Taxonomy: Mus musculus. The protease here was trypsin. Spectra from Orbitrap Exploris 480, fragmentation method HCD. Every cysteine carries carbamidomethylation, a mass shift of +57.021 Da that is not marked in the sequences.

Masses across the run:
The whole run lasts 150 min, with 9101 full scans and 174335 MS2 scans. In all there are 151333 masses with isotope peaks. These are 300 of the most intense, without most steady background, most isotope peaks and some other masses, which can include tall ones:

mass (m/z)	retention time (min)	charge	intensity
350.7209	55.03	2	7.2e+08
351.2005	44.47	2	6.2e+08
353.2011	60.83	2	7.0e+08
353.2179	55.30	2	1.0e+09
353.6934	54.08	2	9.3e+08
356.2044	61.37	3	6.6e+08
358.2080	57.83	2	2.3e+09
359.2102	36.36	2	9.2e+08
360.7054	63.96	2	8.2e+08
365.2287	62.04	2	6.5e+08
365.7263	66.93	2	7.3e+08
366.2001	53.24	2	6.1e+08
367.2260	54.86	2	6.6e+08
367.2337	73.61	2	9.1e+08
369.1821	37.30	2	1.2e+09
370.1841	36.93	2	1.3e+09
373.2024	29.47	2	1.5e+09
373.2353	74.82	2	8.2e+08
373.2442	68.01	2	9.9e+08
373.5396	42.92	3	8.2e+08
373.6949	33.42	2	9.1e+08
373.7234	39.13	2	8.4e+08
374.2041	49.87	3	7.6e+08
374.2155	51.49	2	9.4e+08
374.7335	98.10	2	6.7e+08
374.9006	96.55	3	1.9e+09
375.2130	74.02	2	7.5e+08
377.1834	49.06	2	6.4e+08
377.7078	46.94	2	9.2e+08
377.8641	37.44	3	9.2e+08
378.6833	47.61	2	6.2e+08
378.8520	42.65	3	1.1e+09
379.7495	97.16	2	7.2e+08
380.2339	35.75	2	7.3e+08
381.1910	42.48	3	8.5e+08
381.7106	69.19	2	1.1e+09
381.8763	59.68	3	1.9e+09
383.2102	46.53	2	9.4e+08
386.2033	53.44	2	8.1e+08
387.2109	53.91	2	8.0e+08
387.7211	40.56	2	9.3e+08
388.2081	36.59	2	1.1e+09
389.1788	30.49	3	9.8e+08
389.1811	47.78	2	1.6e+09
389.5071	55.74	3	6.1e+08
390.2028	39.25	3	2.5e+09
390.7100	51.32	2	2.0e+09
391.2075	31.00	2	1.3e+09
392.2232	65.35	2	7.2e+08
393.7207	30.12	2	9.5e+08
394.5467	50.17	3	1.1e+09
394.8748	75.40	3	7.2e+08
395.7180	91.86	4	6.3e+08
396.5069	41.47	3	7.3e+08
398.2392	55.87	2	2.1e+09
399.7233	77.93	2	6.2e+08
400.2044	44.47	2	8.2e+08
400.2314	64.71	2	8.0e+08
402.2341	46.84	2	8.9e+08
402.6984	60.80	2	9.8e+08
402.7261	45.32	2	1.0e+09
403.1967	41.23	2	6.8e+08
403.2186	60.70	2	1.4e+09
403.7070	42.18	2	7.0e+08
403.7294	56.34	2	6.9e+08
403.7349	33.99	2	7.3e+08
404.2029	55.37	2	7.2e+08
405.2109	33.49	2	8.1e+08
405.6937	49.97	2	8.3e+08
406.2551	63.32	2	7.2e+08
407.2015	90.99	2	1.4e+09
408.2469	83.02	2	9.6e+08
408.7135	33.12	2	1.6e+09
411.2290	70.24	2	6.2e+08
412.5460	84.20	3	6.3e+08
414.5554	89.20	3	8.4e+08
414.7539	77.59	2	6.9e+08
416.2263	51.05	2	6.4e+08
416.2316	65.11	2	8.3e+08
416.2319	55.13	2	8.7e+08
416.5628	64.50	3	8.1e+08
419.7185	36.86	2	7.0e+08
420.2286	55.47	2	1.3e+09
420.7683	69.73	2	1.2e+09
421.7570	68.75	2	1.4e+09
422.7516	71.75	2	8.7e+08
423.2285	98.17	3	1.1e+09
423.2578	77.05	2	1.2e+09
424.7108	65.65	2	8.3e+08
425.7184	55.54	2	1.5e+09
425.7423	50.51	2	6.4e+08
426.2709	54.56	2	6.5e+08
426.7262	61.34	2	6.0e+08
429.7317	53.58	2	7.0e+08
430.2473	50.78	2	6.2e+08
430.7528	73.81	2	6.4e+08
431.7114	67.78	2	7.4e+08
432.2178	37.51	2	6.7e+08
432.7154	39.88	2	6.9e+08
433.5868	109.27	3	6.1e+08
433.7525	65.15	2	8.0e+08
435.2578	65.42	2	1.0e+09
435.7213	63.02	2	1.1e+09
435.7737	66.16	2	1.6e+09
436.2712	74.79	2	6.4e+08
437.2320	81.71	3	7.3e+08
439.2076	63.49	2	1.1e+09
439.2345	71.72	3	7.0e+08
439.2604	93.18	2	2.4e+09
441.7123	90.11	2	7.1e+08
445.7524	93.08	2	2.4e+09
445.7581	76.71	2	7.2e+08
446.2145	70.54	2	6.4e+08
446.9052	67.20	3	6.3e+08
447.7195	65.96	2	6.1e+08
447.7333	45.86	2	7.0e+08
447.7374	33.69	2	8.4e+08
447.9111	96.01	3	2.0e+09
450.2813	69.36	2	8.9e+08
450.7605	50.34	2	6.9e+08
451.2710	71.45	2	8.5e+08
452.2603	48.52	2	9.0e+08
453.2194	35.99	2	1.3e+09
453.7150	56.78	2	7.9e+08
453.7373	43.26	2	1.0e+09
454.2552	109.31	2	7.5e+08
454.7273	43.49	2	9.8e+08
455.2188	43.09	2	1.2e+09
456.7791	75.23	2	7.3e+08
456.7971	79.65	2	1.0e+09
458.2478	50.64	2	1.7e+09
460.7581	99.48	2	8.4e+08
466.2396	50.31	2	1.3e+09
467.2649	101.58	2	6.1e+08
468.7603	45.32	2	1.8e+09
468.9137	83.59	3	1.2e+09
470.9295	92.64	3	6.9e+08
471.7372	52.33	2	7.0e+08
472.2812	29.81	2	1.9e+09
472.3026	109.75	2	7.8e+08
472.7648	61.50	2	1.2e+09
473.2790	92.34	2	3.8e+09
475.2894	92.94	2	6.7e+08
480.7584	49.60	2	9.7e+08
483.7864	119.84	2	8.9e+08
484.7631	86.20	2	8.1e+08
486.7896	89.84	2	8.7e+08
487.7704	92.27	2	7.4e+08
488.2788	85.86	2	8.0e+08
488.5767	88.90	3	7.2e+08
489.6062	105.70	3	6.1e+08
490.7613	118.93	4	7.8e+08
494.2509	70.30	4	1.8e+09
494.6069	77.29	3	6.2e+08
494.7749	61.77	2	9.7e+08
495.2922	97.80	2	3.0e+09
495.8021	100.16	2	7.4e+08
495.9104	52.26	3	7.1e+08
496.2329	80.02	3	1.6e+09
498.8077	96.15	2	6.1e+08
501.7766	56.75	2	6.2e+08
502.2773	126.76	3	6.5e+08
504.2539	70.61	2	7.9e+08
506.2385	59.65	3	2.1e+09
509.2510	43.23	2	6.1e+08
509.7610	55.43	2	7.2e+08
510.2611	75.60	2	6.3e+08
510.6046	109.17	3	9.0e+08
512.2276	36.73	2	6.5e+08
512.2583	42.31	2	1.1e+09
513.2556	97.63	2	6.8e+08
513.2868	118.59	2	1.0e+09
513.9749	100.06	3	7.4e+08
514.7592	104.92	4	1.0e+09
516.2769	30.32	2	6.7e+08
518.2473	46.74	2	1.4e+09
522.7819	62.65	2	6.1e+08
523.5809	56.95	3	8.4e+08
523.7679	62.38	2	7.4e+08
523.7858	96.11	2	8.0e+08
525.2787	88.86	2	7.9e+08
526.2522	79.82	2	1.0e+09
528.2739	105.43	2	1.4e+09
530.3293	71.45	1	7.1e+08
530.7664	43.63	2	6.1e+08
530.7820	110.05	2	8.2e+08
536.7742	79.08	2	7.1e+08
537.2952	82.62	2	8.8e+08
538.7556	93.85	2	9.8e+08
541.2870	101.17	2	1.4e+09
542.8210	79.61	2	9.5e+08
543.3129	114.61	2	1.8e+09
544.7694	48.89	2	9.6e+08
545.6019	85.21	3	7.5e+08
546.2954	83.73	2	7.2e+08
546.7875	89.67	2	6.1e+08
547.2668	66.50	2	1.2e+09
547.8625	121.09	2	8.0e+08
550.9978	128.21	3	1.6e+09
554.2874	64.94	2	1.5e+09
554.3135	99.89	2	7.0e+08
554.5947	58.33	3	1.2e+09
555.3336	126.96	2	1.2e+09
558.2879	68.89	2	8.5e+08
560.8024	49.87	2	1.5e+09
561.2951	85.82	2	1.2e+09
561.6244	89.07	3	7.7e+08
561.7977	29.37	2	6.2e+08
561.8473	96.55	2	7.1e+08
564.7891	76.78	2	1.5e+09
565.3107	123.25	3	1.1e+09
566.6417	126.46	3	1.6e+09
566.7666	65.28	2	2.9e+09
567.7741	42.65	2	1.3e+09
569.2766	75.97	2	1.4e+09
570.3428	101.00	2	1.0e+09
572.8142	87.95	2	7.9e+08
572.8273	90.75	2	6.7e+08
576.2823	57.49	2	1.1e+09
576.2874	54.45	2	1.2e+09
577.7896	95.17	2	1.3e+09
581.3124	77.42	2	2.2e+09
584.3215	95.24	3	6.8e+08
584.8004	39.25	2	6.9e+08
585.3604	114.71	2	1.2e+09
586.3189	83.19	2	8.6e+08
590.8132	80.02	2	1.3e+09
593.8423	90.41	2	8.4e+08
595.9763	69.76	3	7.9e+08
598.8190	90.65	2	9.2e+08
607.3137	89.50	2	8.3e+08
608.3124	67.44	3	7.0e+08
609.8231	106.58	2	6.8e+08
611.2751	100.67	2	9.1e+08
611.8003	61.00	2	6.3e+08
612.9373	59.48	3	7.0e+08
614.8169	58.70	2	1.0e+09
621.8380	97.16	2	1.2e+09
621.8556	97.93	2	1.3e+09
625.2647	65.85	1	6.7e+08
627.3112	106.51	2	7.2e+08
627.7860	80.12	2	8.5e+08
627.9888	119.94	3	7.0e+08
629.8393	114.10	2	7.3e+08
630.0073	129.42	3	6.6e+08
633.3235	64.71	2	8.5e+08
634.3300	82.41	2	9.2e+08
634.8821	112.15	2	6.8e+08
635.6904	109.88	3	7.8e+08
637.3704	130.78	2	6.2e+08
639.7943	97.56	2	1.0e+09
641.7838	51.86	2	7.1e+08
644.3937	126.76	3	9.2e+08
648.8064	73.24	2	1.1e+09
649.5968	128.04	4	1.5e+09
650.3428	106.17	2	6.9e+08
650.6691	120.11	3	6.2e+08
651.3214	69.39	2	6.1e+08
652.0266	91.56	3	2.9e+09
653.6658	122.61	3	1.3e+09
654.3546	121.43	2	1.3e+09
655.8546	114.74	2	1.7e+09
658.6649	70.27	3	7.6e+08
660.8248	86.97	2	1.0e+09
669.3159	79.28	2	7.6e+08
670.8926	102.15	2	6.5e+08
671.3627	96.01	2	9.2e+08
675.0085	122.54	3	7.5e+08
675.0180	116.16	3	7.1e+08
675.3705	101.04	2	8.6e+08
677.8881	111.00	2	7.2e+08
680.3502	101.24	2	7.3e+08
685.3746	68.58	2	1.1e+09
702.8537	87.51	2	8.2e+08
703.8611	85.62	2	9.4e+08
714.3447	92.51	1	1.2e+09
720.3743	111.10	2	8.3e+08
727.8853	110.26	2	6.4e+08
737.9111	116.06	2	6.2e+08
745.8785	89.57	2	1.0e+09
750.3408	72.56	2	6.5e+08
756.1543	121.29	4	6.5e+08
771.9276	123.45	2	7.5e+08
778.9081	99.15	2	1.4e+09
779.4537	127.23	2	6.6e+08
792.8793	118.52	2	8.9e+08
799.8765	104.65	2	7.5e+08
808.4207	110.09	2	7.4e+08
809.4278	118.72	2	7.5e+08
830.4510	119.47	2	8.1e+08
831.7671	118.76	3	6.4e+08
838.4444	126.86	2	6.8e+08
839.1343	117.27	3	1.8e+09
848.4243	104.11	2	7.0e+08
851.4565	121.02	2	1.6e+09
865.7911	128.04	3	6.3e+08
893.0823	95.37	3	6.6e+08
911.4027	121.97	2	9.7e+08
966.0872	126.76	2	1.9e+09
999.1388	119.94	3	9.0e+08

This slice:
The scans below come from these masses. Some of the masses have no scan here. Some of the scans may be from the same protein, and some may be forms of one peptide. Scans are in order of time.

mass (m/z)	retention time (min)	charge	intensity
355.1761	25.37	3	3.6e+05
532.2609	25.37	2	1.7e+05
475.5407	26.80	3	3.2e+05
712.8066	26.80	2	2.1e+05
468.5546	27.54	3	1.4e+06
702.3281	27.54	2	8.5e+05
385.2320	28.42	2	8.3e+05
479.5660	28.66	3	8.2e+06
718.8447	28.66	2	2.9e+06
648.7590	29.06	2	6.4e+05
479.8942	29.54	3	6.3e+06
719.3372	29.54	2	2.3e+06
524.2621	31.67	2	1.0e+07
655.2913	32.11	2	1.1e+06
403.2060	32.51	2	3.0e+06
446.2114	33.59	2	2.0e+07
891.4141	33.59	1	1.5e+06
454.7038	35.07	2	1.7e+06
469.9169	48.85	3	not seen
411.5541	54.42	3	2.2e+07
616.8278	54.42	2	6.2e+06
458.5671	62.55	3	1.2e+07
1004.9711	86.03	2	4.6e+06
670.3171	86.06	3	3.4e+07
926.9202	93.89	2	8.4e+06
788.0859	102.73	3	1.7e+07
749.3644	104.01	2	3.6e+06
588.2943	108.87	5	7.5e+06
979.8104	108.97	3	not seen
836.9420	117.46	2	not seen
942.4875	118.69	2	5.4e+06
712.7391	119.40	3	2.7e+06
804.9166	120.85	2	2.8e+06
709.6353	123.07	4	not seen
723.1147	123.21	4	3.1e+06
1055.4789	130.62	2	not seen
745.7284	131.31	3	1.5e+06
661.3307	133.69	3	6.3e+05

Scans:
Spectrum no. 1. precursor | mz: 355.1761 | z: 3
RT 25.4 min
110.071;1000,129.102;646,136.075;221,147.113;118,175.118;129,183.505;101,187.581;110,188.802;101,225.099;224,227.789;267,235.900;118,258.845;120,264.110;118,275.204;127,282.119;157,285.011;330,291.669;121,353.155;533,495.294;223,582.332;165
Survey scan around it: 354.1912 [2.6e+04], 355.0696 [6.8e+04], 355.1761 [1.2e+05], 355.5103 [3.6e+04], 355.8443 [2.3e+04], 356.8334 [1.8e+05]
Possible sequences:
1. HSGAESGYKK [99%]
From: Cell growth-regulating nucleolar protein (Lyar, Q08288)
Labelled peaks: 147.11: y1; 275.20: y2; 495.29: y4; 582.33: y5; 291.67: y5(2+); 225.10: b2; 282.12: b3; 353.16: b4; 129.10: y1-18; 264.11: b3-18; 110.07: imm(H); 136.08: imm(Y)

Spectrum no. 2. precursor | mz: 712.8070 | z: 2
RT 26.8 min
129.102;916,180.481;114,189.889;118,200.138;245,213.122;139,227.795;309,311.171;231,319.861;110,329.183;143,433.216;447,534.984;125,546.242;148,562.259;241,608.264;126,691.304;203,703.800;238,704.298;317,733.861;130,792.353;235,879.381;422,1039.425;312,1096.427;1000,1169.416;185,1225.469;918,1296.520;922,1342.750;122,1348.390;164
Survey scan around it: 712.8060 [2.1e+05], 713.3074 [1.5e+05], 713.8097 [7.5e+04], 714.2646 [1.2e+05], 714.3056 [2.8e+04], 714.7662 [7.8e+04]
Possible sequences:
1. KAEGCSTEEGSGGR [99%]
From: Cleavage and polyadenylation specificity factor subunit 1 (Cpsf1, Q9EPU4)
Labelled peaks: 433.22: y5; 562.26: y6; 691.30: y7; 792.35: y8; 879.38: y9; 1039.43: y10; 1096.43: y11; 1225.47: y12; 1296.52: y13; 200.14: b2; 329.18: b3; 546.24: b5; 311.17: b3-18; 703.80: parent-18(2+); 704.30: parent-17(2+)

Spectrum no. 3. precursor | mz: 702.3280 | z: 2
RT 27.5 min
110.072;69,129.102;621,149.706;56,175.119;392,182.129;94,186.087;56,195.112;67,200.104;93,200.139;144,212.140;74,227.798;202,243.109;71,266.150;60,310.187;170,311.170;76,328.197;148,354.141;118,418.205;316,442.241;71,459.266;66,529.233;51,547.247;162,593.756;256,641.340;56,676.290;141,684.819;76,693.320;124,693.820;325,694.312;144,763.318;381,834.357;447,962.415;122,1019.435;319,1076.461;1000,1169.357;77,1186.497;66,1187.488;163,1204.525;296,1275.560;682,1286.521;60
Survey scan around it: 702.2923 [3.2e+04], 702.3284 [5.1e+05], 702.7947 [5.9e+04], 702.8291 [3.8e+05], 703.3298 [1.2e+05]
Possible sequences:
1. KAQGGQASEEGADR [99%]
From: Cell growth-regulating nucleolar protein (Lyar, Q08288)
Labelled peaks: 175.12: y1; 418.21: y4; 547.25: y5; 676.29: y6; 763.32: y7; 834.36: y8; 962.42: y9; 1019.44: y10; 1076.46: y11; 1204.53: y12; 1275.56: y13; 200.14: b2; 328.20: b3; 442.24: b5; 641.34: b7; 529.23: y5-18; 1186.50: y12-18; 1187.49: y12-17; 593.76: y12-18(2+); 182.13: b2-18; 310.19: b3-18; 311.17: b3-17; 693.32: parent-18(2+); 693.82: parent-17(2+); 186.09: internal-QG; 200.10: internal-AQ; 243.11: internal-QGG

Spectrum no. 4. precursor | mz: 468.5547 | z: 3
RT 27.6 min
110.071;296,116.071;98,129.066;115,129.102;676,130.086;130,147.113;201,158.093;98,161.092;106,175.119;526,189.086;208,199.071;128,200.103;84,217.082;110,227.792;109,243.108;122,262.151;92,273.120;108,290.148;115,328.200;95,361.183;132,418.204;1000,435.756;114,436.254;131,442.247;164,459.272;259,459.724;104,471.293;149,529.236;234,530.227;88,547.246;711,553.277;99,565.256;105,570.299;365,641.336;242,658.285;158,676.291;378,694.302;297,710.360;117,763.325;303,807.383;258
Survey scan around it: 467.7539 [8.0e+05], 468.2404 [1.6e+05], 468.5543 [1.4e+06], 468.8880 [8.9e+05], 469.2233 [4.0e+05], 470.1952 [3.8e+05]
The same neutral mass as scan 3, at another charge and at about the same time. The peaks in common include scan 3's b3, b7, y1, y4, y5, y6 and y7.
Possible sequences:
1. KAQGGQASEEGADR [99%]
From: Cell growth-regulating nucleolar protein (Lyar, Q08288)
Labelled peaks: 175.12: y1; 290.15: y2; 361.18: y3; 418.20: y4; 547.25: y5; 676.29: y6; 763.33: y7; 328.20: b3; 570.30: b6; 641.34: b7; 158.09: y1-17; 273.12: y2-17; 529.24: y5-18; 658.29: y6-18; 553.28: b6-17; 710.36: b8-18; 129.07: internal-GA; 189.09: internal-SE-28; 199.07: internal-SE-18; 200.10: internal-AQ; 217.08: internal-SE; 243.11: internal-QGG

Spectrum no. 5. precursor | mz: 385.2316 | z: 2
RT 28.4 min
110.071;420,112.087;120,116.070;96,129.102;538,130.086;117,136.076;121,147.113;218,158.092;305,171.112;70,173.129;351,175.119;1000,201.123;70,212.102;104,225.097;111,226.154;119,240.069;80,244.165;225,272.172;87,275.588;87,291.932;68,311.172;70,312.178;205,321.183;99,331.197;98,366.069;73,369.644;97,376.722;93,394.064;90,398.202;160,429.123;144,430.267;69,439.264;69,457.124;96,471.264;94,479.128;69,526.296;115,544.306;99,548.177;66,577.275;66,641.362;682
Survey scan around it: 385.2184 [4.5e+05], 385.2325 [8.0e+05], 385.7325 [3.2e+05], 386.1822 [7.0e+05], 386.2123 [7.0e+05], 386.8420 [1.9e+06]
Possible sequences:
1. KPNVSPK [99%]
From: Cell growth-regulating nucleolar protein (Lyar, Q08288)
Labelled peaks: 147.11: y1; 244.17: y2; 331.20: y3; 430.27: y4; 544.31: y5; 641.36: y6; 321.18: y6(2+); 226.15: b2; 439.26: b4; 526.30: b5; 312.18: b6(2+); 129.10: y1-18; 130.09: y1-17; 376.72: parent-17(2+); 311.17: internal-PNV; 398.20: internal-PNVS

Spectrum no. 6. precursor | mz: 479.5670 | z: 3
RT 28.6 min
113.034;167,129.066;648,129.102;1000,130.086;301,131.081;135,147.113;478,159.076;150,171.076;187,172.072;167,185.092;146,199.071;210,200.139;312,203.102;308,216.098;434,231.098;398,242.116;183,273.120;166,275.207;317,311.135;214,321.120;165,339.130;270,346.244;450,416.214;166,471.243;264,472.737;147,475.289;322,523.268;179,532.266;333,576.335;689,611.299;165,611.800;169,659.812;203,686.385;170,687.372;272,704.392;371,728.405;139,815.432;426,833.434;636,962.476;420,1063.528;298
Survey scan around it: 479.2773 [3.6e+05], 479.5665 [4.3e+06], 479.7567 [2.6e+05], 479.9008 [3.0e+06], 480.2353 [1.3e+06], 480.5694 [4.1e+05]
Possible sequences:
1. TNGTTEEQTEAKK [99%]
From: Cell growth-regulating nucleolar protein (Lyar, Q08288)
Labelled peaks: 147.11: y1; 275.21: y2; 346.24: y3; 475.29: y4; 576.34: y5; 704.39: y6; 833.43: y7; 962.48: y8; 1063.53: y9; 532.27: y9(2+); 611.30: y11(2+); 216.10: b2; 273.12: b3; 129.10: y1-18; 130.09: y1-17; 686.39: y6-18; 687.37: y6-17; 815.43: y7-18; 472.74: y8-18(2+); 659.81: y12-17(2+); 199.07: b2-17; 131.08: internal-GT-28; 159.08: internal-GT; 172.07: internal-NG; 185.09: internal-TT-18; 200.14: internal-AK; 203.10: internal-TT; 231.10: internal-TE; 611.80: y11(2+) 13C

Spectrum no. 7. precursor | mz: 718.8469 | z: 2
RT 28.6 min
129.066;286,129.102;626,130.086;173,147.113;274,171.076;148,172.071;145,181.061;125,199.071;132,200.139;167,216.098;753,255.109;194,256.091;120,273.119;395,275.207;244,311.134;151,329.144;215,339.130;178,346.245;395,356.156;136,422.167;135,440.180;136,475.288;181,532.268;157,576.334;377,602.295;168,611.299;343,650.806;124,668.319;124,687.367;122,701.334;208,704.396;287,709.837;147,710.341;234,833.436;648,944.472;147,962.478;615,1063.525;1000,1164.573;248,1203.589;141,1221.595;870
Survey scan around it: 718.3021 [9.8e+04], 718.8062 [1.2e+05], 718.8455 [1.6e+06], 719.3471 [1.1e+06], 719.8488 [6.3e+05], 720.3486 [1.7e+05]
The same neutral mass as scan 6, at another charge and at about the same time. Shared peaks include scan 6's y4, y5, y6, y7, y8, y9, y9(2+) and y11(2+).
Possible sequences:
1. TNGTTEEQTEAKK [99%]
From: Cell growth-regulating nucleolar protein (Lyar, Q08288)
Labelled peaks: 147.11: y1; 275.21: y2; 346.25: y3; 475.29: y4; 576.33: y5; 704.40: y6; 833.44: y7; 962.48: y8; 1063.53: y9; 532.27: y9(2+); 1164.57: y10; 1221.60: y11; 611.30: y11(2+); 668.32: y12(2+); 216.10: b2; 273.12: b3; 129.10: y1-18; 130.09: y1-17; 687.37: y6-17; 944.47: y8-18; 1203.59: y11-18; 602.30: y11-18(2+); 199.07: b2-17; 255.11: b3-18; 256.09: b3-17; 356.16: b4-18; 709.84: parent-18(2+); 172.07: internal-NG; 200.14: internal-AK; 710.34: parent-18(2+) 13C

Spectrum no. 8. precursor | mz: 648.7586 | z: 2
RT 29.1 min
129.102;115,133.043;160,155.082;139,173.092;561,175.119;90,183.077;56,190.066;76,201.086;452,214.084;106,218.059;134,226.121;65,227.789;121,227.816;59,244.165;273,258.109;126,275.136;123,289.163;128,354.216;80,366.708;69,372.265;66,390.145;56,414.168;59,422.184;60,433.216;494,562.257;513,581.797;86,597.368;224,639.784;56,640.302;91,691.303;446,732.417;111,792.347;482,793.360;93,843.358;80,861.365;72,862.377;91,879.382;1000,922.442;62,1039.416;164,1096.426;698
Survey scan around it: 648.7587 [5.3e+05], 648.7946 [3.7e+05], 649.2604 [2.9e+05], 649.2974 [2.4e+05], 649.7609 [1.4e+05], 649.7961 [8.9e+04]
Relative to scan 2, the neutral mass is about 128.10 Da lighter. Shared peaks include that scan's y5, y6, y7, y8, y9, y10 and y11. Shifted by that mass: scan 2's b3 to 201.09 (b2 here).
Possible sequences:
1. AEGCSTEEGSGGR [99%]
From: Cleavage and polyadenylation specificity factor subunit 1 (Cpsf1, Q9EPU4)
Labelled peaks: 175.12: y1; 289.16: y3; 433.22: y5; 562.26: y6; 691.30: y7; 792.35: y8; 879.38: y9; 1039.42: y10; 1096.43: y11; 201.09: b2; 258.11: b3; 861.37: y9-18; 183.08: b2-18; 173.09: a2; 190.07: internal-GC-28; 218.06: internal-GC; 133.04: imm(C(cam))

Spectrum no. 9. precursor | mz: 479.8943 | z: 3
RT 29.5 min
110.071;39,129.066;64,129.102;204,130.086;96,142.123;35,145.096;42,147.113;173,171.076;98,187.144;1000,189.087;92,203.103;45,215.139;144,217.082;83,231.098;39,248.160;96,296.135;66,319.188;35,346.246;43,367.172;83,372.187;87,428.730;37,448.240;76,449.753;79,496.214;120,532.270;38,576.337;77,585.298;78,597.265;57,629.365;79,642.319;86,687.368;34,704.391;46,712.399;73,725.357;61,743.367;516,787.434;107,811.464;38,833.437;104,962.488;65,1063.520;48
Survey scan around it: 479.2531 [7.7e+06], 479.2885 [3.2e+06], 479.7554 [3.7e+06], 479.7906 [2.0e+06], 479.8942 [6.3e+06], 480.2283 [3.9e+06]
Compared with scan 7, this peptide measures about 0.98 Da heavier. The peaks in common include that scan's y1, y3, y5, y6, y7, y8, y9 and y9(2+). Moved by the same mass: that scan's b2 to 217.08.
Possible sequences:
1. TN(+0.98)GTTEEQTEAKK [98%]
From: Cell growth-regulating nucleolar protein (Lyar, Q08288)
Labelled peaks: 147.11: y1; 346.25: y3; 576.34: y5; 704.39: y6; 833.44: y7; 962.49: y8; 1063.52: y9; 532.27: y9(2+); 217.08: b2; 129.10: y1-18; 130.09: y1-17; 687.37: y6-17; 189.09: a2

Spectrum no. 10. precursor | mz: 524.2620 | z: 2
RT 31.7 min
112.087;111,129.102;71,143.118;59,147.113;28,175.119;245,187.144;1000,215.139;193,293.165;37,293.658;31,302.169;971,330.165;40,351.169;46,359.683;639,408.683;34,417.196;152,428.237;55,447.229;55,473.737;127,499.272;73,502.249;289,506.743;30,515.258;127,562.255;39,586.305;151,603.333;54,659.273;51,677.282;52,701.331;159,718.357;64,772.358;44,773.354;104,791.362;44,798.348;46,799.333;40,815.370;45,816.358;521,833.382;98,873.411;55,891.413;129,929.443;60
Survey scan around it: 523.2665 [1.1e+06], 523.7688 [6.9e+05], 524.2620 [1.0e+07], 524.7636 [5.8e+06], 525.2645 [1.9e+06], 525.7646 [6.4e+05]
Possible sequences:
1. TLDDSANRR [99%]
From: Adenylosuccinate lyase (Adsl, P54822)
Labelled peaks: 175.12: y1; 603.33: y5; 302.17: y5(2+); 718.36: y6; 359.68: y6(2+); 833.38: y7; 417.20: y7(2+); 473.74: y8(2+); 215.14: b2; 330.17: b3; 873.41: b8; 428.24: y3-17; 499.27: y4-17; 586.31: y5-17; 293.17: y5-18(2+); 293.66: y5-17(2+); 701.33: y6-17; 351.17: y6-17(2+); 815.37: y7-18; 816.36: y7-17; 408.68: y7-17(2+); 929.44: y8-17; 187.14: a2; 515.26: parent-18(2+); 112.09: imm(R-17)

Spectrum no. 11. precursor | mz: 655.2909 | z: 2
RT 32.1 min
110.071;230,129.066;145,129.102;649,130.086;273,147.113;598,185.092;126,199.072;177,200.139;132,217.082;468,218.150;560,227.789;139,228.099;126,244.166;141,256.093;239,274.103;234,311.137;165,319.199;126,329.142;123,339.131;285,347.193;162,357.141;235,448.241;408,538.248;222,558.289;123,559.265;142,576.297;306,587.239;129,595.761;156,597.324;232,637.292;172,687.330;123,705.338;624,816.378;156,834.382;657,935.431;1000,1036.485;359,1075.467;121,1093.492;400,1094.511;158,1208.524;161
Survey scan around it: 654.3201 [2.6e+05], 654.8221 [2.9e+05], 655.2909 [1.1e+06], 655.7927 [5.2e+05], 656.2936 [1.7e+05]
Relative to scan 9, the neutral mass is about 128.09 Da lighter. The peaks in common include that scan's b2 and y1. Moved by the same mass: scan 9's y3 to 218.15 (y2 here), y5 to 448.24 (y4 here), y6 to 576.30 (y5 here), y7 to 705.34 (y6 here), y8 to 834.38 (y7 here).
Possible sequences:
1. TN(+0.98)GTTEEQTEAK [99%]
From: Cell growth-regulating nucleolar protein (Lyar, Q08288)
Labelled peaks: 147.11: y1; 218.15: y2; 347.19: y3; 448.24: y4; 576.30: y5; 705.34: y6; 834.38: y7; 935.43: y8; 1036.49: y9; 1093.49: y10; 1208.52: y11; 217.08: b2; 274.10: b3; 129.10: y1-18; 130.09: y1-17; 200.14: y2-18; 558.29: y5-18; 559.27: y5-17; 687.33: y6-18; 816.38: y7-18; 538.25: y10-18(2+); 595.76: y11-18(2+); 199.07: b2-18; 256.09: b3-18; 357.14: b4-18

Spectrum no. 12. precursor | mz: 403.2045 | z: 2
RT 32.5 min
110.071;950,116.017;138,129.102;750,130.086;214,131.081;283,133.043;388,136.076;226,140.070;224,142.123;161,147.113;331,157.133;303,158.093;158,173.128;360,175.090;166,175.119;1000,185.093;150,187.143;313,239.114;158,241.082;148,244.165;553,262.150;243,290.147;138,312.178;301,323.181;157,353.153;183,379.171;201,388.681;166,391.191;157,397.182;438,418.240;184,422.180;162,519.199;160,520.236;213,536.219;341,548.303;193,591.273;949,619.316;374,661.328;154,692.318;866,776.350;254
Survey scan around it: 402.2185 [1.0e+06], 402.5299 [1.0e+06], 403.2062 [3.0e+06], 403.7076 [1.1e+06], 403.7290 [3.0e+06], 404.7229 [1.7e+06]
Possible sequences:
1. ITAEESR [99%]
From: Mechanosensitive cation channel TMEM63A (Tmem63a, Q91YT8)
Labelled peaks: 175.12: y1; 262.15: y2; 391.19: y3; 520.24: y4; 591.27: y5; 692.32: y6; 158.09: y1-17; 187.14: a2

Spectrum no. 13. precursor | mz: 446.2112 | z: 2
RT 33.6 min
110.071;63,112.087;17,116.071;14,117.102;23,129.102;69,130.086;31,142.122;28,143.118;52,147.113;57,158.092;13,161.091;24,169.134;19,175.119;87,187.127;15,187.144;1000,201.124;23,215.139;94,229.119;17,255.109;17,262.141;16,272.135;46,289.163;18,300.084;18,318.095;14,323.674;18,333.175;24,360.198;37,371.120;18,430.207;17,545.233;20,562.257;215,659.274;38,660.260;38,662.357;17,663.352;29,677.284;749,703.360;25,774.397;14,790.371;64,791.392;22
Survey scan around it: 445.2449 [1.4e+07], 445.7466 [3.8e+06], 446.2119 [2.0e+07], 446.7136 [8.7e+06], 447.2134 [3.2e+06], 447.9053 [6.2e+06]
Against scan 10, the neutral mass is about 156.10 Da lighter. The peaks in common include that scan's b2 and y1. Moved by the same mass: scan 10's y6 to 562.26 (y5 here), y7 to 677.28 (y6 here).
Possible sequences:
1. TLDDSANR [99%]
From: Adenylosuccinate lyase (Adsl, P54822)
Labelled peaks: 175.12: y1; 289.16: y2; 360.20: y3; 562.26: y5; 677.28: y6; 790.37: y7; 215.14: b2; 158.09: y1-17; 272.14: y2-17; 430.21: y4-17; 545.23: y5-17; 659.27: y6-18; 660.26: y6-17; 187.14: a2; 201.12: internal-LD-28; 229.12: internal-LD; 300.08: internal-DDS-18; 318.10: internal-DDS; 112.09: imm(R-17)

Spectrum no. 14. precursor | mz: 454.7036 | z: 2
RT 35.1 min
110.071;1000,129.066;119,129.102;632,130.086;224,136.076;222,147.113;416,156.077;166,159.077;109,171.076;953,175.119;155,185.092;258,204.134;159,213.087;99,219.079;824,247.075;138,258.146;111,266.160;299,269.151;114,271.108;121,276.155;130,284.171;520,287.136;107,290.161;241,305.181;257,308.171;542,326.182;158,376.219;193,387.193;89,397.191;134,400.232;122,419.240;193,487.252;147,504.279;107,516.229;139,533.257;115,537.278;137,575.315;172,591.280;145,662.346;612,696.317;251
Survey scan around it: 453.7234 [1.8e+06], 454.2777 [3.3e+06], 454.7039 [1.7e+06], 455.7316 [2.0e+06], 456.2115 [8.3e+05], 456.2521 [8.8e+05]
Possible sequences:
1. DPYQEEK [99%]
From: Lysosomal acid phosphatase (Acp2, P24638)
Labelled peaks: 147.11: y1; 276.16: y2; 533.26: y4; 696.32: y5; 397.19: y6(2+); 213.09: b2; 129.10: y1-18; 130.09: y1-17; 258.15: y2-18; 516.23: y4-17; 185.09: a2; 136.08: imm(Y)
Likely co-fragmented peptide: DMSAQATGK (2+, m/z 454.71): 204.13: y2; 247.08: b2; 305.18: y3; 376.22: y4; 504.28: y5; 575.32: y6; 662.35: y7

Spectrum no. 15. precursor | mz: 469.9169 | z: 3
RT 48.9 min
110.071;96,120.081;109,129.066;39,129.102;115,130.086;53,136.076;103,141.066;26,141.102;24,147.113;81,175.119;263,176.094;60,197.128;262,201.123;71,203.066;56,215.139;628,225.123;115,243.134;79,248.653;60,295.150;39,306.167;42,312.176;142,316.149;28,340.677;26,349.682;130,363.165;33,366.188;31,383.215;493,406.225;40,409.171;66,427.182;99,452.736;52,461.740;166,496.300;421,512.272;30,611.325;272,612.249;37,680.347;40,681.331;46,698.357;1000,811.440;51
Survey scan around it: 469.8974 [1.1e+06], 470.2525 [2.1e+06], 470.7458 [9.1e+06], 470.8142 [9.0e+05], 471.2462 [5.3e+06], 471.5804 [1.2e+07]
Possible sequences:
1. VPAPGEFSNHKPK [80%]
From: BMP-2-inducible protein kinase (Bmp2k, Q91Z96), if the peptide is right
Labelled peaks: 147.11: y1; 197.13: b2; 698.36: b7; 129.10: y1-18; 130.09: y1-17; 680.35: b7-18; 110.07: imm(H); 120.08: imm(F)
Likely co-fragmented peptide: ELSDIAHR (2+, m/z 470.75): 175.12: y1; 243.13: b2; 312.18: y2; 383.22: y3; 496.30: y4; 611.33: y5; 811.44: y7

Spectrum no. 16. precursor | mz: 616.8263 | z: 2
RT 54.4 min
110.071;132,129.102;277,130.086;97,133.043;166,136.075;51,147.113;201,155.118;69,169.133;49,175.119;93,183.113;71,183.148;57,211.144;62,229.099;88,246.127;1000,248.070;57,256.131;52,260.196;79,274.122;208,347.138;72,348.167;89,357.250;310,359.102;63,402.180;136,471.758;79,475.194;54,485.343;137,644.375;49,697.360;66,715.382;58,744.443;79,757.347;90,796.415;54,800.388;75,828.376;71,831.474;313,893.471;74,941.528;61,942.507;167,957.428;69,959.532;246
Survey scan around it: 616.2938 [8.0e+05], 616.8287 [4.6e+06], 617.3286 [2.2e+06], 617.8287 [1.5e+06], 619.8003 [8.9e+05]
Possible sequences:
1. CLQSCVKPLK [99%]
From: Glutaminase kidney isoform, mitochondrial (Gls, D3Z7P3)
Labelled peaks: 147.11: y1; 260.20: y2; 357.25: y3; 485.34: y4; 744.44: y6; 831.47: y7; 959.53: y8; 274.12: b2; 402.18: b3; 129.10: y1-18; 130.09: y1-17; 941.53: y8-18; 942.51: y8-17; 471.76: y8-17(2+); 133.04: a1; 246.13: a2; 183.15: internal-PL-28; 211.14: internal-PL; 248.07: internal-SC; 347.14: internal-SCV; 475.19: internal-QSCV

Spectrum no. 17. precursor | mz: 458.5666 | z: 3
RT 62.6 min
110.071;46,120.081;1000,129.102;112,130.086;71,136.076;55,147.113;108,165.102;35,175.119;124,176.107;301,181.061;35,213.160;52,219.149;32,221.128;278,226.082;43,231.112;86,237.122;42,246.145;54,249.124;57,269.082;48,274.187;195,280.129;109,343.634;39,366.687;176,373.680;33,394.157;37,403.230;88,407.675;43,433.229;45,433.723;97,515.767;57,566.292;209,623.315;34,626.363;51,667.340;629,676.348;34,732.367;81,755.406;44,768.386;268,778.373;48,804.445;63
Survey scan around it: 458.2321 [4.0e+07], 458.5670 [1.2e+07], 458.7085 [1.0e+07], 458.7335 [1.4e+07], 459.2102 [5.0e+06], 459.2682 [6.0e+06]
Possible sequences:
1. QNTHGIQM(+15.99)TSIK [90%]
From: Tumor protein 63 (Tp63, O88898)
Labelled peaks: 147.11: y1; 515.77: y9(2+); 566.29: y10(2+); 623.32: y11(2+); 129.10: y1-18; 130.09: y1-17; 226.08: b2-17; 110.07: imm(H)

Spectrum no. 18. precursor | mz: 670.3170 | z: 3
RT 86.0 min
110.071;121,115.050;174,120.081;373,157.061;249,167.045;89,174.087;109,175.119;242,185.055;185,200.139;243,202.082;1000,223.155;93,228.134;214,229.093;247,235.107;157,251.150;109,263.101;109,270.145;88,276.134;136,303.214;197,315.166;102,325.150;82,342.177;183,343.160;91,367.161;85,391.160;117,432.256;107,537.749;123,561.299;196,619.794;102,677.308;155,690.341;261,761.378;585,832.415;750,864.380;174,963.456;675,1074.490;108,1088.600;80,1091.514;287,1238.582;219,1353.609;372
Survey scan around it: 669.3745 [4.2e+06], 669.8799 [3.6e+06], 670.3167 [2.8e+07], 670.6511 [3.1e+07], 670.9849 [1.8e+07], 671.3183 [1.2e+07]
Possible sequences:
1. SNLNNIDFQMAAEEEKR [99%]
From: Adenylosuccinate lyase (Adsl, P54822)
Labelled peaks: 175.12: y1; 303.21: y2; 432.26: y3; 561.30: y4; 690.34: y5; 761.38: y6; 832.42: y7; 963.46: y8; 1091.51: y9; 1238.58: y10; 619.79: y10(2+); 1353.61: y11; 677.31: y11(2+); 202.08: b2; 315.17: b3; 1074.49: y9-17; 537.75: y9-17(2+); 185.06: b2-17; 174.09: a2; 200.14: internal-NL-28; 228.13: internal-NL; 229.09: internal-NN; 235.11: internal-DF-28; 263.10: internal-DF; 276.13: internal-FQ; 342.18: internal-NLN; 343.16: internal-NID; 391.16: internal-DFQ; 120.08: imm(F)

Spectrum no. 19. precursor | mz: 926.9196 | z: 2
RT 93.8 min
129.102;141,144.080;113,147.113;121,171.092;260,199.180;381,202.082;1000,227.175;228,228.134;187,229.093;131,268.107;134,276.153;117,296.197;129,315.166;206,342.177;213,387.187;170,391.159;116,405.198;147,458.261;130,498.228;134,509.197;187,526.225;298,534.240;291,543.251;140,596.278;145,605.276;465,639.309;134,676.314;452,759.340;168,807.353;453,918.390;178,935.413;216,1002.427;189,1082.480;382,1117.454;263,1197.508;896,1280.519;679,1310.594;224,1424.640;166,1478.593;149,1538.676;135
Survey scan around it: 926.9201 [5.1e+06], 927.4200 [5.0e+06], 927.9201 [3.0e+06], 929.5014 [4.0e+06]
Against scan 18, the neutral mass is about 156.10 Da lighter. The peaks in common include that scan's b2 and b3. Moved by the same mass: that scan's y2 to 147.11 (y1 here), y3 to 276.15 (y2 here), y4 to 405.20 (y3 here), y5 to 534.24 (y4 here), y6 to 605.28 (y5 here).
Possible sequences:
1. SNLNNIDFQMAAEEEK [99%]
From: Adenylosuccinate lyase (Adsl, P54822)
Labelled peaks: 147.11: y1; 276.15: y2; 405.20: y3; 534.24: y4; 605.28: y5; 676.31: y6; 807.35: y7; 935.41: y8; 1082.48: y9; 1197.51: y10; 1310.59: y11; 1424.64: y12; 1538.68: y13; 202.08: b2; 315.17: b3; 543.25: b5; 129.10: y1-18; 387.19: y3-18; 918.39: y8-17; 526.23: b5-17; 639.31: b6-17; 228.13: internal-NL; 229.09: internal-NN; 342.18: internal-NLN; 391.16: internal-DFQ

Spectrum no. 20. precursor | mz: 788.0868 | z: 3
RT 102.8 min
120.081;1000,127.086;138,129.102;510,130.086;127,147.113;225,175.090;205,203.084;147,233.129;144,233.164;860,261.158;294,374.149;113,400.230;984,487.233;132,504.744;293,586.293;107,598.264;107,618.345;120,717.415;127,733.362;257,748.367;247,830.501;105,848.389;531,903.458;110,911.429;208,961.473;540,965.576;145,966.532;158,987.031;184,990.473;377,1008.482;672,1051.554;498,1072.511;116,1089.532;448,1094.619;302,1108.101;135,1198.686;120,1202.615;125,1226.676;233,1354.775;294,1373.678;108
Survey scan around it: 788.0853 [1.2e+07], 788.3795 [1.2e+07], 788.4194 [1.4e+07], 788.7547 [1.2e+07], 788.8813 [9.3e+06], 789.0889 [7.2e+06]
Possible sequences:
1. FLEEEVRPLLKPYGNEMAVK [90%]
From: Adenylosuccinate lyase (Adsl, P54822)
Labelled peaks: 147.11: y1; 748.37: y7; 911.43: y8; 1008.48: y9; 504.74: y9(2+); 987.03: y17(2+); 1051.55: y18(2+); 1108.10: y19(2+); 261.16: b2; 903.46: b7; 1226.68: b10; 1354.78: b11; 129.10: y1-18; 130.09: y1-17; 990.47: y9-18; 717.42: b12-18(2+); 233.16: a2; 1198.69: a10; 120.08: imm(F)
Likely co-fragmented peptide: AMGNLQIDFADPQR (2+, m/z 788.38): 203.08: b2; 374.15: b4; 400.23: y3; 487.23: b5; 586.29: y5; 733.36: y6; 848.39: y7; 961.47: y8; 1089.53: y9; 1202.62: y10; 1373.68: y12

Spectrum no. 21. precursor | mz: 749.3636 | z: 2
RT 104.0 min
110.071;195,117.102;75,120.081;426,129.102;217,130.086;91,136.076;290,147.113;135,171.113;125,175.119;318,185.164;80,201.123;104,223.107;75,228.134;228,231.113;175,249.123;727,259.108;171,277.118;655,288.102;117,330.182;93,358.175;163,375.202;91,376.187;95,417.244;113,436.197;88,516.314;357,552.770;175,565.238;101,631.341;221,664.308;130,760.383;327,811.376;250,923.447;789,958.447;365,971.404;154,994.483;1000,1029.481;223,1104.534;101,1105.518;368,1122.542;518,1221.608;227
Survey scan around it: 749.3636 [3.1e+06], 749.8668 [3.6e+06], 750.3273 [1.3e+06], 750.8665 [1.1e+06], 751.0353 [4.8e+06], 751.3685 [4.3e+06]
Possible sequences:
1. EFVQAYEDVLER [99%]
From: Isoform 3 of Microtubule-actin cross-linking factor 1, isoforms 1/2/3/4 (Macf1, Q9QXZ0-3)
Labelled peaks: 175.12: y1; 417.24: y3; 516.31: y4; 631.34: y5; 760.38: y6; 923.45: y7; 994.48: y8; 1122.54: y9; 1221.61: y10; 277.12: b2; 376.19: b3; 1104.53: y9-18; 1105.52: y9-17; 552.77: y9-18(2+); 259.11: b2-18; 358.18: b3-18; 249.12: a2; 228.13: internal-VQ; 375.20: internal-FVQ; 120.08: imm(F); 136.08: imm(Y)

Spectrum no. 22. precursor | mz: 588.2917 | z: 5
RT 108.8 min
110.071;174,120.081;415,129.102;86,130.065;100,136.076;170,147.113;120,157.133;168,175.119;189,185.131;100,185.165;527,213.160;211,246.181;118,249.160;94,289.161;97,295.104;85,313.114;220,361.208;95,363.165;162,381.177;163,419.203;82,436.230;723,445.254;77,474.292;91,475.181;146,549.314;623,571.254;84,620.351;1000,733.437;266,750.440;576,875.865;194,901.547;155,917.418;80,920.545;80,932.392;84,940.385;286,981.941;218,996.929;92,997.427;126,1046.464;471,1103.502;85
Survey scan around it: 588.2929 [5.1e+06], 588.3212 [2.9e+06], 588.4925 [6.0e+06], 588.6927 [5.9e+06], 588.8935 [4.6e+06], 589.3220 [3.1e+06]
Possible sequences:
1. VIAQYHAVMNDHHTSEEELLAIFNR [90%]
From: Cell growth-regulating nucleolar protein (Lyar, Q08288)
Labelled peaks: 175.12: y1; 289.16: y2; 436.23: y3; 549.31: y4; 620.35: y5; 733.44: y6; 213.16: b2; 917.42: b16(2+); 981.94: b17(2+); 1046.46: b18(2+); 419.20: y3-17; 185.17: a2; 363.17: internal-AQY; 110.07: imm(H); 120.08: imm(F); 136.08: imm(Y)

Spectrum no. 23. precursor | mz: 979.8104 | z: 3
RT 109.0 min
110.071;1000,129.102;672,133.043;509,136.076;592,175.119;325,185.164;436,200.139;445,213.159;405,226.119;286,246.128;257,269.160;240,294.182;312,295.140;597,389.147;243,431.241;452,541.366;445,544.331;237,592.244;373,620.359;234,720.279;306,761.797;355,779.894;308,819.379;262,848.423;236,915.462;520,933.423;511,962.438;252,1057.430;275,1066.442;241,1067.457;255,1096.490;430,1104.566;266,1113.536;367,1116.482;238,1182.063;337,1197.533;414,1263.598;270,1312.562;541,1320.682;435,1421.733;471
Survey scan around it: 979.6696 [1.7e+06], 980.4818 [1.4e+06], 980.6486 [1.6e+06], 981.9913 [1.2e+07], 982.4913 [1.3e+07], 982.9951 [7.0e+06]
Same neutral mass as scan 22, at another charge and at about the same time. The peaks in common include scan 22's b2, y1 and y5.
Possible sequences:
1. VIAQYHAVMNDHHTSEEELLAIFNR [90%]
From: Cell growth-regulating nucleolar protein (Lyar, Q08288)
Labelled peaks: 175.12: y1; 620.36: y5; 1320.68: y11; 1421.73: y12; 779.89: y13(2+); 848.42: y14(2+); 1113.54: y19(2+); 1182.06: y20(2+); 1263.60: y21(2+); 213.16: b2; 185.16: a2; 110.07: imm(H); 136.08: imm(Y)

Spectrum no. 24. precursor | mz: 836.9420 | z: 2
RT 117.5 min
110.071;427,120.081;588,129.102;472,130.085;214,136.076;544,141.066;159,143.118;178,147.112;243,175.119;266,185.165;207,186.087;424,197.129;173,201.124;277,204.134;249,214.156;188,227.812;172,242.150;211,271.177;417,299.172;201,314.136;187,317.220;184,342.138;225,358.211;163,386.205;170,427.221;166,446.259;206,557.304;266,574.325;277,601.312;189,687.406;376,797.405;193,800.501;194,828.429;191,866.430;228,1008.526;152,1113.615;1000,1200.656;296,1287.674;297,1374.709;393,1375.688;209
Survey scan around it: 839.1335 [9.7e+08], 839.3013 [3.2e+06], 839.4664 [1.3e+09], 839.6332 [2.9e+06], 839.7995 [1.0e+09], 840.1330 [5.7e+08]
Possible sequences:
1. AGGLSSSPSEILQELGK [99%]
From: Glutaminase kidney isoform, mitochondrial (Gls, D3Z7P3)
Labelled peaks: 147.11: y1; 204.13: y2; 317.22: y3; 446.26: y4; 574.33: y5; 687.41: y6; 800.50: y7; 1113.62: y10; 557.30: y10(2+); 1200.66: y11; 1287.67: y12; 1374.71: y13; 186.09: b3; 299.17: b4; 386.21: b5; 129.10: y1-18; 130.09: y1-17; 271.18: a4; 358.21: a5; 828.43: parent-17(2+); 201.12: internal-LS; 214.16: internal-LQ-28; 242.15: internal-LQ; 314.14: internal-PSE; 427.22: internal-PSEI

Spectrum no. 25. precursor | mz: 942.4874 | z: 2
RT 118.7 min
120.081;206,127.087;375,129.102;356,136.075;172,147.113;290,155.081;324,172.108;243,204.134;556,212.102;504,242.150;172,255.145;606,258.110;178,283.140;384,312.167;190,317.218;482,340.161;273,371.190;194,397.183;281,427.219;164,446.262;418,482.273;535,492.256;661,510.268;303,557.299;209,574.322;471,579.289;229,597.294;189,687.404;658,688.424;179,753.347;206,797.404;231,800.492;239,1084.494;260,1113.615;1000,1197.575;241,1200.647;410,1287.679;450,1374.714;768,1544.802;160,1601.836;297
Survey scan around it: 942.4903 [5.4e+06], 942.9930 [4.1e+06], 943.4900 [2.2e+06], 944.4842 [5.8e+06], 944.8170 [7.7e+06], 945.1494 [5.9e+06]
Relative to scan 24, this peptide measures about 211.09 Da heavier. Recurring here: that scan's y4, y5, y6, y7, y10, y11, y12 and y13. Moved by the same mass: scan 24's b3 to 397.18 (b6 here), b4 to 510.27 (b7 here), b5 to 597.29 (b8 here).
Possible sequences:
1. GPGAGGLSSSPSEILQELGK [99%]
From: Glutaminase kidney isoform, mitochondrial (Gls, D3Z7P3)
Labelled peaks: 147.11: y1; 204.13: y2; 317.22: y3; 446.26: y4; 574.32: y5; 687.40: y6; 800.49: y7; 1113.62: y10; 1200.65: y11; 1287.68: y12; 1374.71: y13; 1601.84: y16; 155.08: b2; 212.10: b3; 283.14: b4; 340.16: b5; 397.18: b6; 510.27: b7; 597.29: b8; 1084.49: b13; 1197.58: b14; 129.10: y1-18; 492.26: b7-18; 579.29: b8-18; 753.35: b10-18; 127.09: a2; 255.15: a4; 312.17: a5; 482.27: a7; 242.15: internal-LQ; 258.11: internal-QE; 371.19: internal-LQE; 427.22: internal-PSEI

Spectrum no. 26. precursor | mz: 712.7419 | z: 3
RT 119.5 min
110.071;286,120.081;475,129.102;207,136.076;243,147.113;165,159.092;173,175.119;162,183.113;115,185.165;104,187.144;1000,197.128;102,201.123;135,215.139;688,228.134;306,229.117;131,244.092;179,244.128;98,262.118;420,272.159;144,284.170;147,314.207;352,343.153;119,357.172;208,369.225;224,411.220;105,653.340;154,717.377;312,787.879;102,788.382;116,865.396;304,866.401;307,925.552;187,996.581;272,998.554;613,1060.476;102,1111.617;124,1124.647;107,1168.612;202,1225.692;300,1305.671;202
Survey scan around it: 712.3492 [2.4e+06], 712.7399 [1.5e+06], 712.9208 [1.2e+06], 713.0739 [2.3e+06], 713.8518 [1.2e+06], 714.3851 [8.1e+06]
Possible sequences:
1. INEVLTAAVTQASLQSIIHK [90%]
From: WW domain-containing adapter protein with coiled-coil (Wac, Q924H7)
Labelled peaks: 147.11: y1; 284.17: y2; 925.55: y8; 996.58: y9; 1124.65: y10; 1225.69: y11; 228.13: b2; 357.17: b3; 129.10: y1-18; 653.34: b6-17; 244.13: internal-TAA; 272.16: internal-AVT; 314.21: internal-VLT; 110.07: imm(H)

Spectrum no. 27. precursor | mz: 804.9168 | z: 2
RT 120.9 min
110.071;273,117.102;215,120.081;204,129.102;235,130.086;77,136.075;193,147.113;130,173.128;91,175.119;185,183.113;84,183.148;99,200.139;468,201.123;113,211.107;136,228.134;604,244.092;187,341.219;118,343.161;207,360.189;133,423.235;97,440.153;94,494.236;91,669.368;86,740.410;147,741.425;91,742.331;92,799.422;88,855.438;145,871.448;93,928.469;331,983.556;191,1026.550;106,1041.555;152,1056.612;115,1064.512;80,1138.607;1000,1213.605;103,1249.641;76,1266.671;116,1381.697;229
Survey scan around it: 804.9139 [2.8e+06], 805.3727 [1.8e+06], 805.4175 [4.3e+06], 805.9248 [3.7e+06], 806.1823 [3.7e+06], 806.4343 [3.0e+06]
Possible sequences:
1. VQDQPLGMAFVTFR [99%]
From: Mechanosensitive cation channel TMEM63A (Tmem63a, Q91YT8)
Labelled peaks: 175.12: y1; 423.24: y3; 669.37: y5; 740.41: y6; 871.45: y7; 928.47: y8; 1041.56: y9; 1138.61: y10; 1266.67: y11; 1381.70: y12; 228.13: b2; 343.16: b3; 1249.64: y11-17; 211.11: b2-17; 200.14: a2; 173.13: internal-VT-28; 183.11: internal-VT-18; 201.12: internal-VT; 244.09: internal-QD; 120.08: imm(F)

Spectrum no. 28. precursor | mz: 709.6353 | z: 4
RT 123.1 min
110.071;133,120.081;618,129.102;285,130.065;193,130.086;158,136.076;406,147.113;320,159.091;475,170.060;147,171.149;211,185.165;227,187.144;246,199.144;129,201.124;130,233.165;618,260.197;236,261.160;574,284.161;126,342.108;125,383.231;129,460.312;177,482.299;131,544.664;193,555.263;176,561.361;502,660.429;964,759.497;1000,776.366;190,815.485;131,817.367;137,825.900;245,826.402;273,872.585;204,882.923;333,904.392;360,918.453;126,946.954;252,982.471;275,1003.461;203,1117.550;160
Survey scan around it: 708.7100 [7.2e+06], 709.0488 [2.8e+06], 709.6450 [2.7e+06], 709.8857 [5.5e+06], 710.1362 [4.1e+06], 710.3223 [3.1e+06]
Possible sequences:
1. LFLNEDDKPHNPMVNAGAIVVTSLIK [99%]
From: Glutaminase kidney isoform, mitochondrial (Gls, D3Z7P3)
Labelled peaks: 147.11: y1; 260.20: y2; 187.14: y3(2+); 460.31: y4; 561.36: y5; 660.43: y6; 759.50: y7; 872.59: y8; 261.16: b2; 776.37: b13(2+); 825.90: b14(2+); 882.92: b15(2+); 946.95: b17(2+); 982.47: b18(2+); 129.10: y1-18; 130.09: y1-17; 233.17: a2; 171.15: internal-VV-28; 199.14: internal-VV; 201.12: internal-VT; 110.07: imm(H); 120.08: imm(F); 826.40: b14(2+) 13C

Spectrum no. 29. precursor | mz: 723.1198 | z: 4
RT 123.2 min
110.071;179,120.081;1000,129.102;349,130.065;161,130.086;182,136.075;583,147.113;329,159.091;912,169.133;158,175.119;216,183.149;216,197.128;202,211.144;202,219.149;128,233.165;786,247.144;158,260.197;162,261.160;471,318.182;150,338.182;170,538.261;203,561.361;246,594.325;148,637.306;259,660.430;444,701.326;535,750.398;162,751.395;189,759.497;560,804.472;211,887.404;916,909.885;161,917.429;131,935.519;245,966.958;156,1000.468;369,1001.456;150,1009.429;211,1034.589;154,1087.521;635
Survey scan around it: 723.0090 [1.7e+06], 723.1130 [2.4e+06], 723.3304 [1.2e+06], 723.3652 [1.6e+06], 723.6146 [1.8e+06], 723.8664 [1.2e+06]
Possible sequences:
1. LFLNEDDKPHNPM(+15.99)VNAGAIVVTSLIK and a potassium ion in place of a proton (+37.956 Da), position not fixed by the fragments [35%]
From: Glutaminase kidney isoform, mitochondrial (Gls, D3Z7P3), if the peptide is right
Labelled peaks: 147.11: y1; 260.20: y2; 561.36: y5; 660.43: y6; 759.50: y7; 261.16: b2; 129.10: y1-18; 130.09: y1-17; 233.17: a2; 110.07: imm(H); 120.08: imm(F)

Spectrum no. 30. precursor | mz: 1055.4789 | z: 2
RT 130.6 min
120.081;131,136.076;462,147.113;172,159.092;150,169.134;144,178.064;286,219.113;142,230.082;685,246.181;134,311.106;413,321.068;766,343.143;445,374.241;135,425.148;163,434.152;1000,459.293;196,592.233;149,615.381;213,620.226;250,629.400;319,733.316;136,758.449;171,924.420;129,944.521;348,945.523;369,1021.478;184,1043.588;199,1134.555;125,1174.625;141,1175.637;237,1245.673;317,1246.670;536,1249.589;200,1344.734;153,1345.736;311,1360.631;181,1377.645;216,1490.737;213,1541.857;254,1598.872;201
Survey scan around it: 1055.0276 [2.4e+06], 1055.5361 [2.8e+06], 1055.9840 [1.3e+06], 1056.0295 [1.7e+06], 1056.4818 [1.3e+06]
Possible sequences:
1. CCLWIQDLCMDLQNLK [99%]
From: Adenylosuccinate lyase (Adsl, P54822)
Labelled peaks: 147.11: y1; 374.24: y3; 615.38: y5; 1021.48: y8; 1134.56: y9; 1249.59: y10; 1377.65: y11; 1490.74: y12; 321.07: b2; 434.15: b3; 620.23: b4; 733.32: b5; 1360.63: y11-17; 592.23: a4; 159.09: imm(W)
Likely co-fragmented peptide: YM(+15.99)NSGPVVAMVWEGLNVVK (2+, m/z 1055.03): 246.18: y2; 311.11: b2; 425.15: b3; 459.29: y4; 629.40: y6; 944.52: y8; 1043.59: y9; 1174.63: y10; 1344.73: y12

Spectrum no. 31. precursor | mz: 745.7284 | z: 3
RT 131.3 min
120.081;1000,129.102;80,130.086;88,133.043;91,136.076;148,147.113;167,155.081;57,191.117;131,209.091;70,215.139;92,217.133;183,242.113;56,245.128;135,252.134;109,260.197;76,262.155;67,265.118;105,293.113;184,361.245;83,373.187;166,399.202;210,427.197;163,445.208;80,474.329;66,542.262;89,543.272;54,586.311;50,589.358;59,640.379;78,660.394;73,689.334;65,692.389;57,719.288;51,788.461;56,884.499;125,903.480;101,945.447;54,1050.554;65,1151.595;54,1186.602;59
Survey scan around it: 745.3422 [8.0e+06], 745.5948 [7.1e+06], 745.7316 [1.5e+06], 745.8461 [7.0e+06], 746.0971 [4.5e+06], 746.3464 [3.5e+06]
Possible sequences:
1. IRQELPFMATENIIMAMVK [60%]
From: Adenylosuccinate lyase (Adsl, P54822), if the peptide is right
Labelled peaks: 147.11: y1; 692.39: y6; 640.38: b5; 884.50: b7; 129.10: y1-18; 130.09: y1-17; 191.12: b3-17(2+); 120.08: imm(F)

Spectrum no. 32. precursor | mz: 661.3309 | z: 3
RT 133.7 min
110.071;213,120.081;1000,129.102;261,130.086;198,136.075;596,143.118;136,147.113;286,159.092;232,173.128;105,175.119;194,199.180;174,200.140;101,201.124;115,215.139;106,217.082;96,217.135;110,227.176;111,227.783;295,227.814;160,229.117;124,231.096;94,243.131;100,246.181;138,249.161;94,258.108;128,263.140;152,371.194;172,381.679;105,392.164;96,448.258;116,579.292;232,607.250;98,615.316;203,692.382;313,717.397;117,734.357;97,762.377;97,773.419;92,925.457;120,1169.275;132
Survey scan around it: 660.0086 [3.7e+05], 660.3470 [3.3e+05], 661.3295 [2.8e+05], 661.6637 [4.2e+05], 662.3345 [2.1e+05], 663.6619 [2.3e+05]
Possible sequences:
1. QELPFM(+15.99)ATENIIMAMVK [99%]
From: Adenylosuccinate lyase (Adsl, P54822)
Labelled peaks: 147.11: y1; 246.18: y2; 448.26: y4; 579.29: y5; 692.38: y6; 258.11: b2; 371.19: b3; 615.32: b5; 129.10: y1-18; 130.09: y1-17; 392.16: internal-PFM(+15.99); 120.08: imm(F)

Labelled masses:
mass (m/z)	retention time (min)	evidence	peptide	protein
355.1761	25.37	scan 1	HSGAESGYKK	Lyar
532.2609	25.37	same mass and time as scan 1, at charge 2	HSGAESGYKK	Lyar
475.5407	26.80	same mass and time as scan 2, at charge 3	KAEGCSTEEGSGGR	Cpsf1
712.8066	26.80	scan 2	KAEGCSTEEGSGGR	Cpsf1
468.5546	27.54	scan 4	KAQGGQASEEGADR	Lyar
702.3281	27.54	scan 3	KAQGGQASEEGADR	Lyar
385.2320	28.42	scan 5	KPNVSPK	Lyar
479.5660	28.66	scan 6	TNGTTEEQTEAKK	Lyar
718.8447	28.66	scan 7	TNGTTEEQTEAKK	Lyar
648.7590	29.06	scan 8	AEGCSTEEGSGGR	Cpsf1
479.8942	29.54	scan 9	TN(+0.98)GTTEEQTEAKK	Lyar
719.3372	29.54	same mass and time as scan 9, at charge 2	TN(+0.98)GTTEEQTEAKK	Lyar
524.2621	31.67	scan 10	TLDDSANRR	Adsl
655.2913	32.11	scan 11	TN(+0.98)GTTEEQTEAK	Lyar
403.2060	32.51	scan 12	ITAEESR	Tmem63a
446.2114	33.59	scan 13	TLDDSANR	Adsl
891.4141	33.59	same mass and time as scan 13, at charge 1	TLDDSANR	Adsl
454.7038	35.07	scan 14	DPYQEEK	Acp2
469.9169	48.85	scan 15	VPAPGEFSNHKPK (uncertain)	Bmp2k, if the peptide is right
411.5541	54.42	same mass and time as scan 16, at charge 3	CLQSCVKPLK	Gls
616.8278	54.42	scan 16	CLQSCVKPLK	Gls
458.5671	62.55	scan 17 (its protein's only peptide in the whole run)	QNTHGIQM(+15.99)TSIK	Tp63 (rests on one peptide)
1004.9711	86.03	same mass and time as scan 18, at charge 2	SNLNNIDFQMAAEEEKR	Adsl
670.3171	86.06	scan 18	SNLNNIDFQMAAEEEKR	Adsl
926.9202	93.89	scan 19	SNLNNIDFQMAAEEEK	Adsl
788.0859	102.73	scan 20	FLEEEVRPLLKPYGNEMAVK	Adsl
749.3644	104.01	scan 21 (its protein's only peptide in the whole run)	EFVQAYEDVLER	Macf1 (rests on one peptide)
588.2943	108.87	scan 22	VIAQYHAVMNDHHTSEEELLAIFNR	Lyar
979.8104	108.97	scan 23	VIAQYHAVMNDHHTSEEELLAIFNR	Lyar
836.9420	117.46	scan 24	AGGLSSSPSEILQELGK	Gls
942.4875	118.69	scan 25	GPGAGGLSSSPSEILQELGK	Gls
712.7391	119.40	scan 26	INEVLTAAVTQASLQSIIHK	Wac
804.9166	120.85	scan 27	VQDQPLGMAFVTFR	Tmem63a
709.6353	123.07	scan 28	LFLNEDDKPHNPMVNAGAIVVTSLIK	Gls
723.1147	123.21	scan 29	LFLNEDDKPHNPM(+15.99)VNAGAIVVTSLIK with a potassium ion in place of a proton (+37.956 Da); the site is not settled (only a guess)	Gls, if the peptide is right
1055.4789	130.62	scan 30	CCLWIQDLCMDLQNLK	Adsl
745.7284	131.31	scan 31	IRQELPFMATENIIMAMVK (uncertain)	Adsl, if the peptide is right
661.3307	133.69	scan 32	QELPFM(+15.99)ATENIIMAMVK	Adsl

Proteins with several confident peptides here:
- Scans 1, 3, 4, 5, 6, 7, 9, 11, 22 and 23: 6 peptides of Cell growth-regulating nucleolar protein (Lyar, Q08288). These scans cover residues 87-93, 171-183, 246-259, 284-293 and 345-369 of its 388 residues.
- Scans 2 and 8: 2 peptides of Cleavage and polyadenylation specificity factor subunit 1 (Cpsf1, Q9EPU4). These scans cover residues 910-923 of its 1441 residues.
- Scans 10, 13, 18, 19, 20, 30 and 32: 7 peptides of Adenylosuccinate lyase (Adsl, P54822). These scans cover residues 67-83, 172-187, 330-338, 375-391 and 460-479 of its 484 residues. Scan 31 may belong here too.
- Scans 12 and 27: 2 peptides of Mechanosensitive cation channel TMEM63A (Tmem63a, Q91YT8). These scans cover residues 334-354 of its 804 residues.
- Scans 16, 24, 25 and 28: 4 peptides of Glutaminase kidney isoform, mitochondrial (Gls, D3Z7P3). These scans cover residues 66-85, 288-297 and 326-351 of its 674 residues. Scan 29 may belong here too.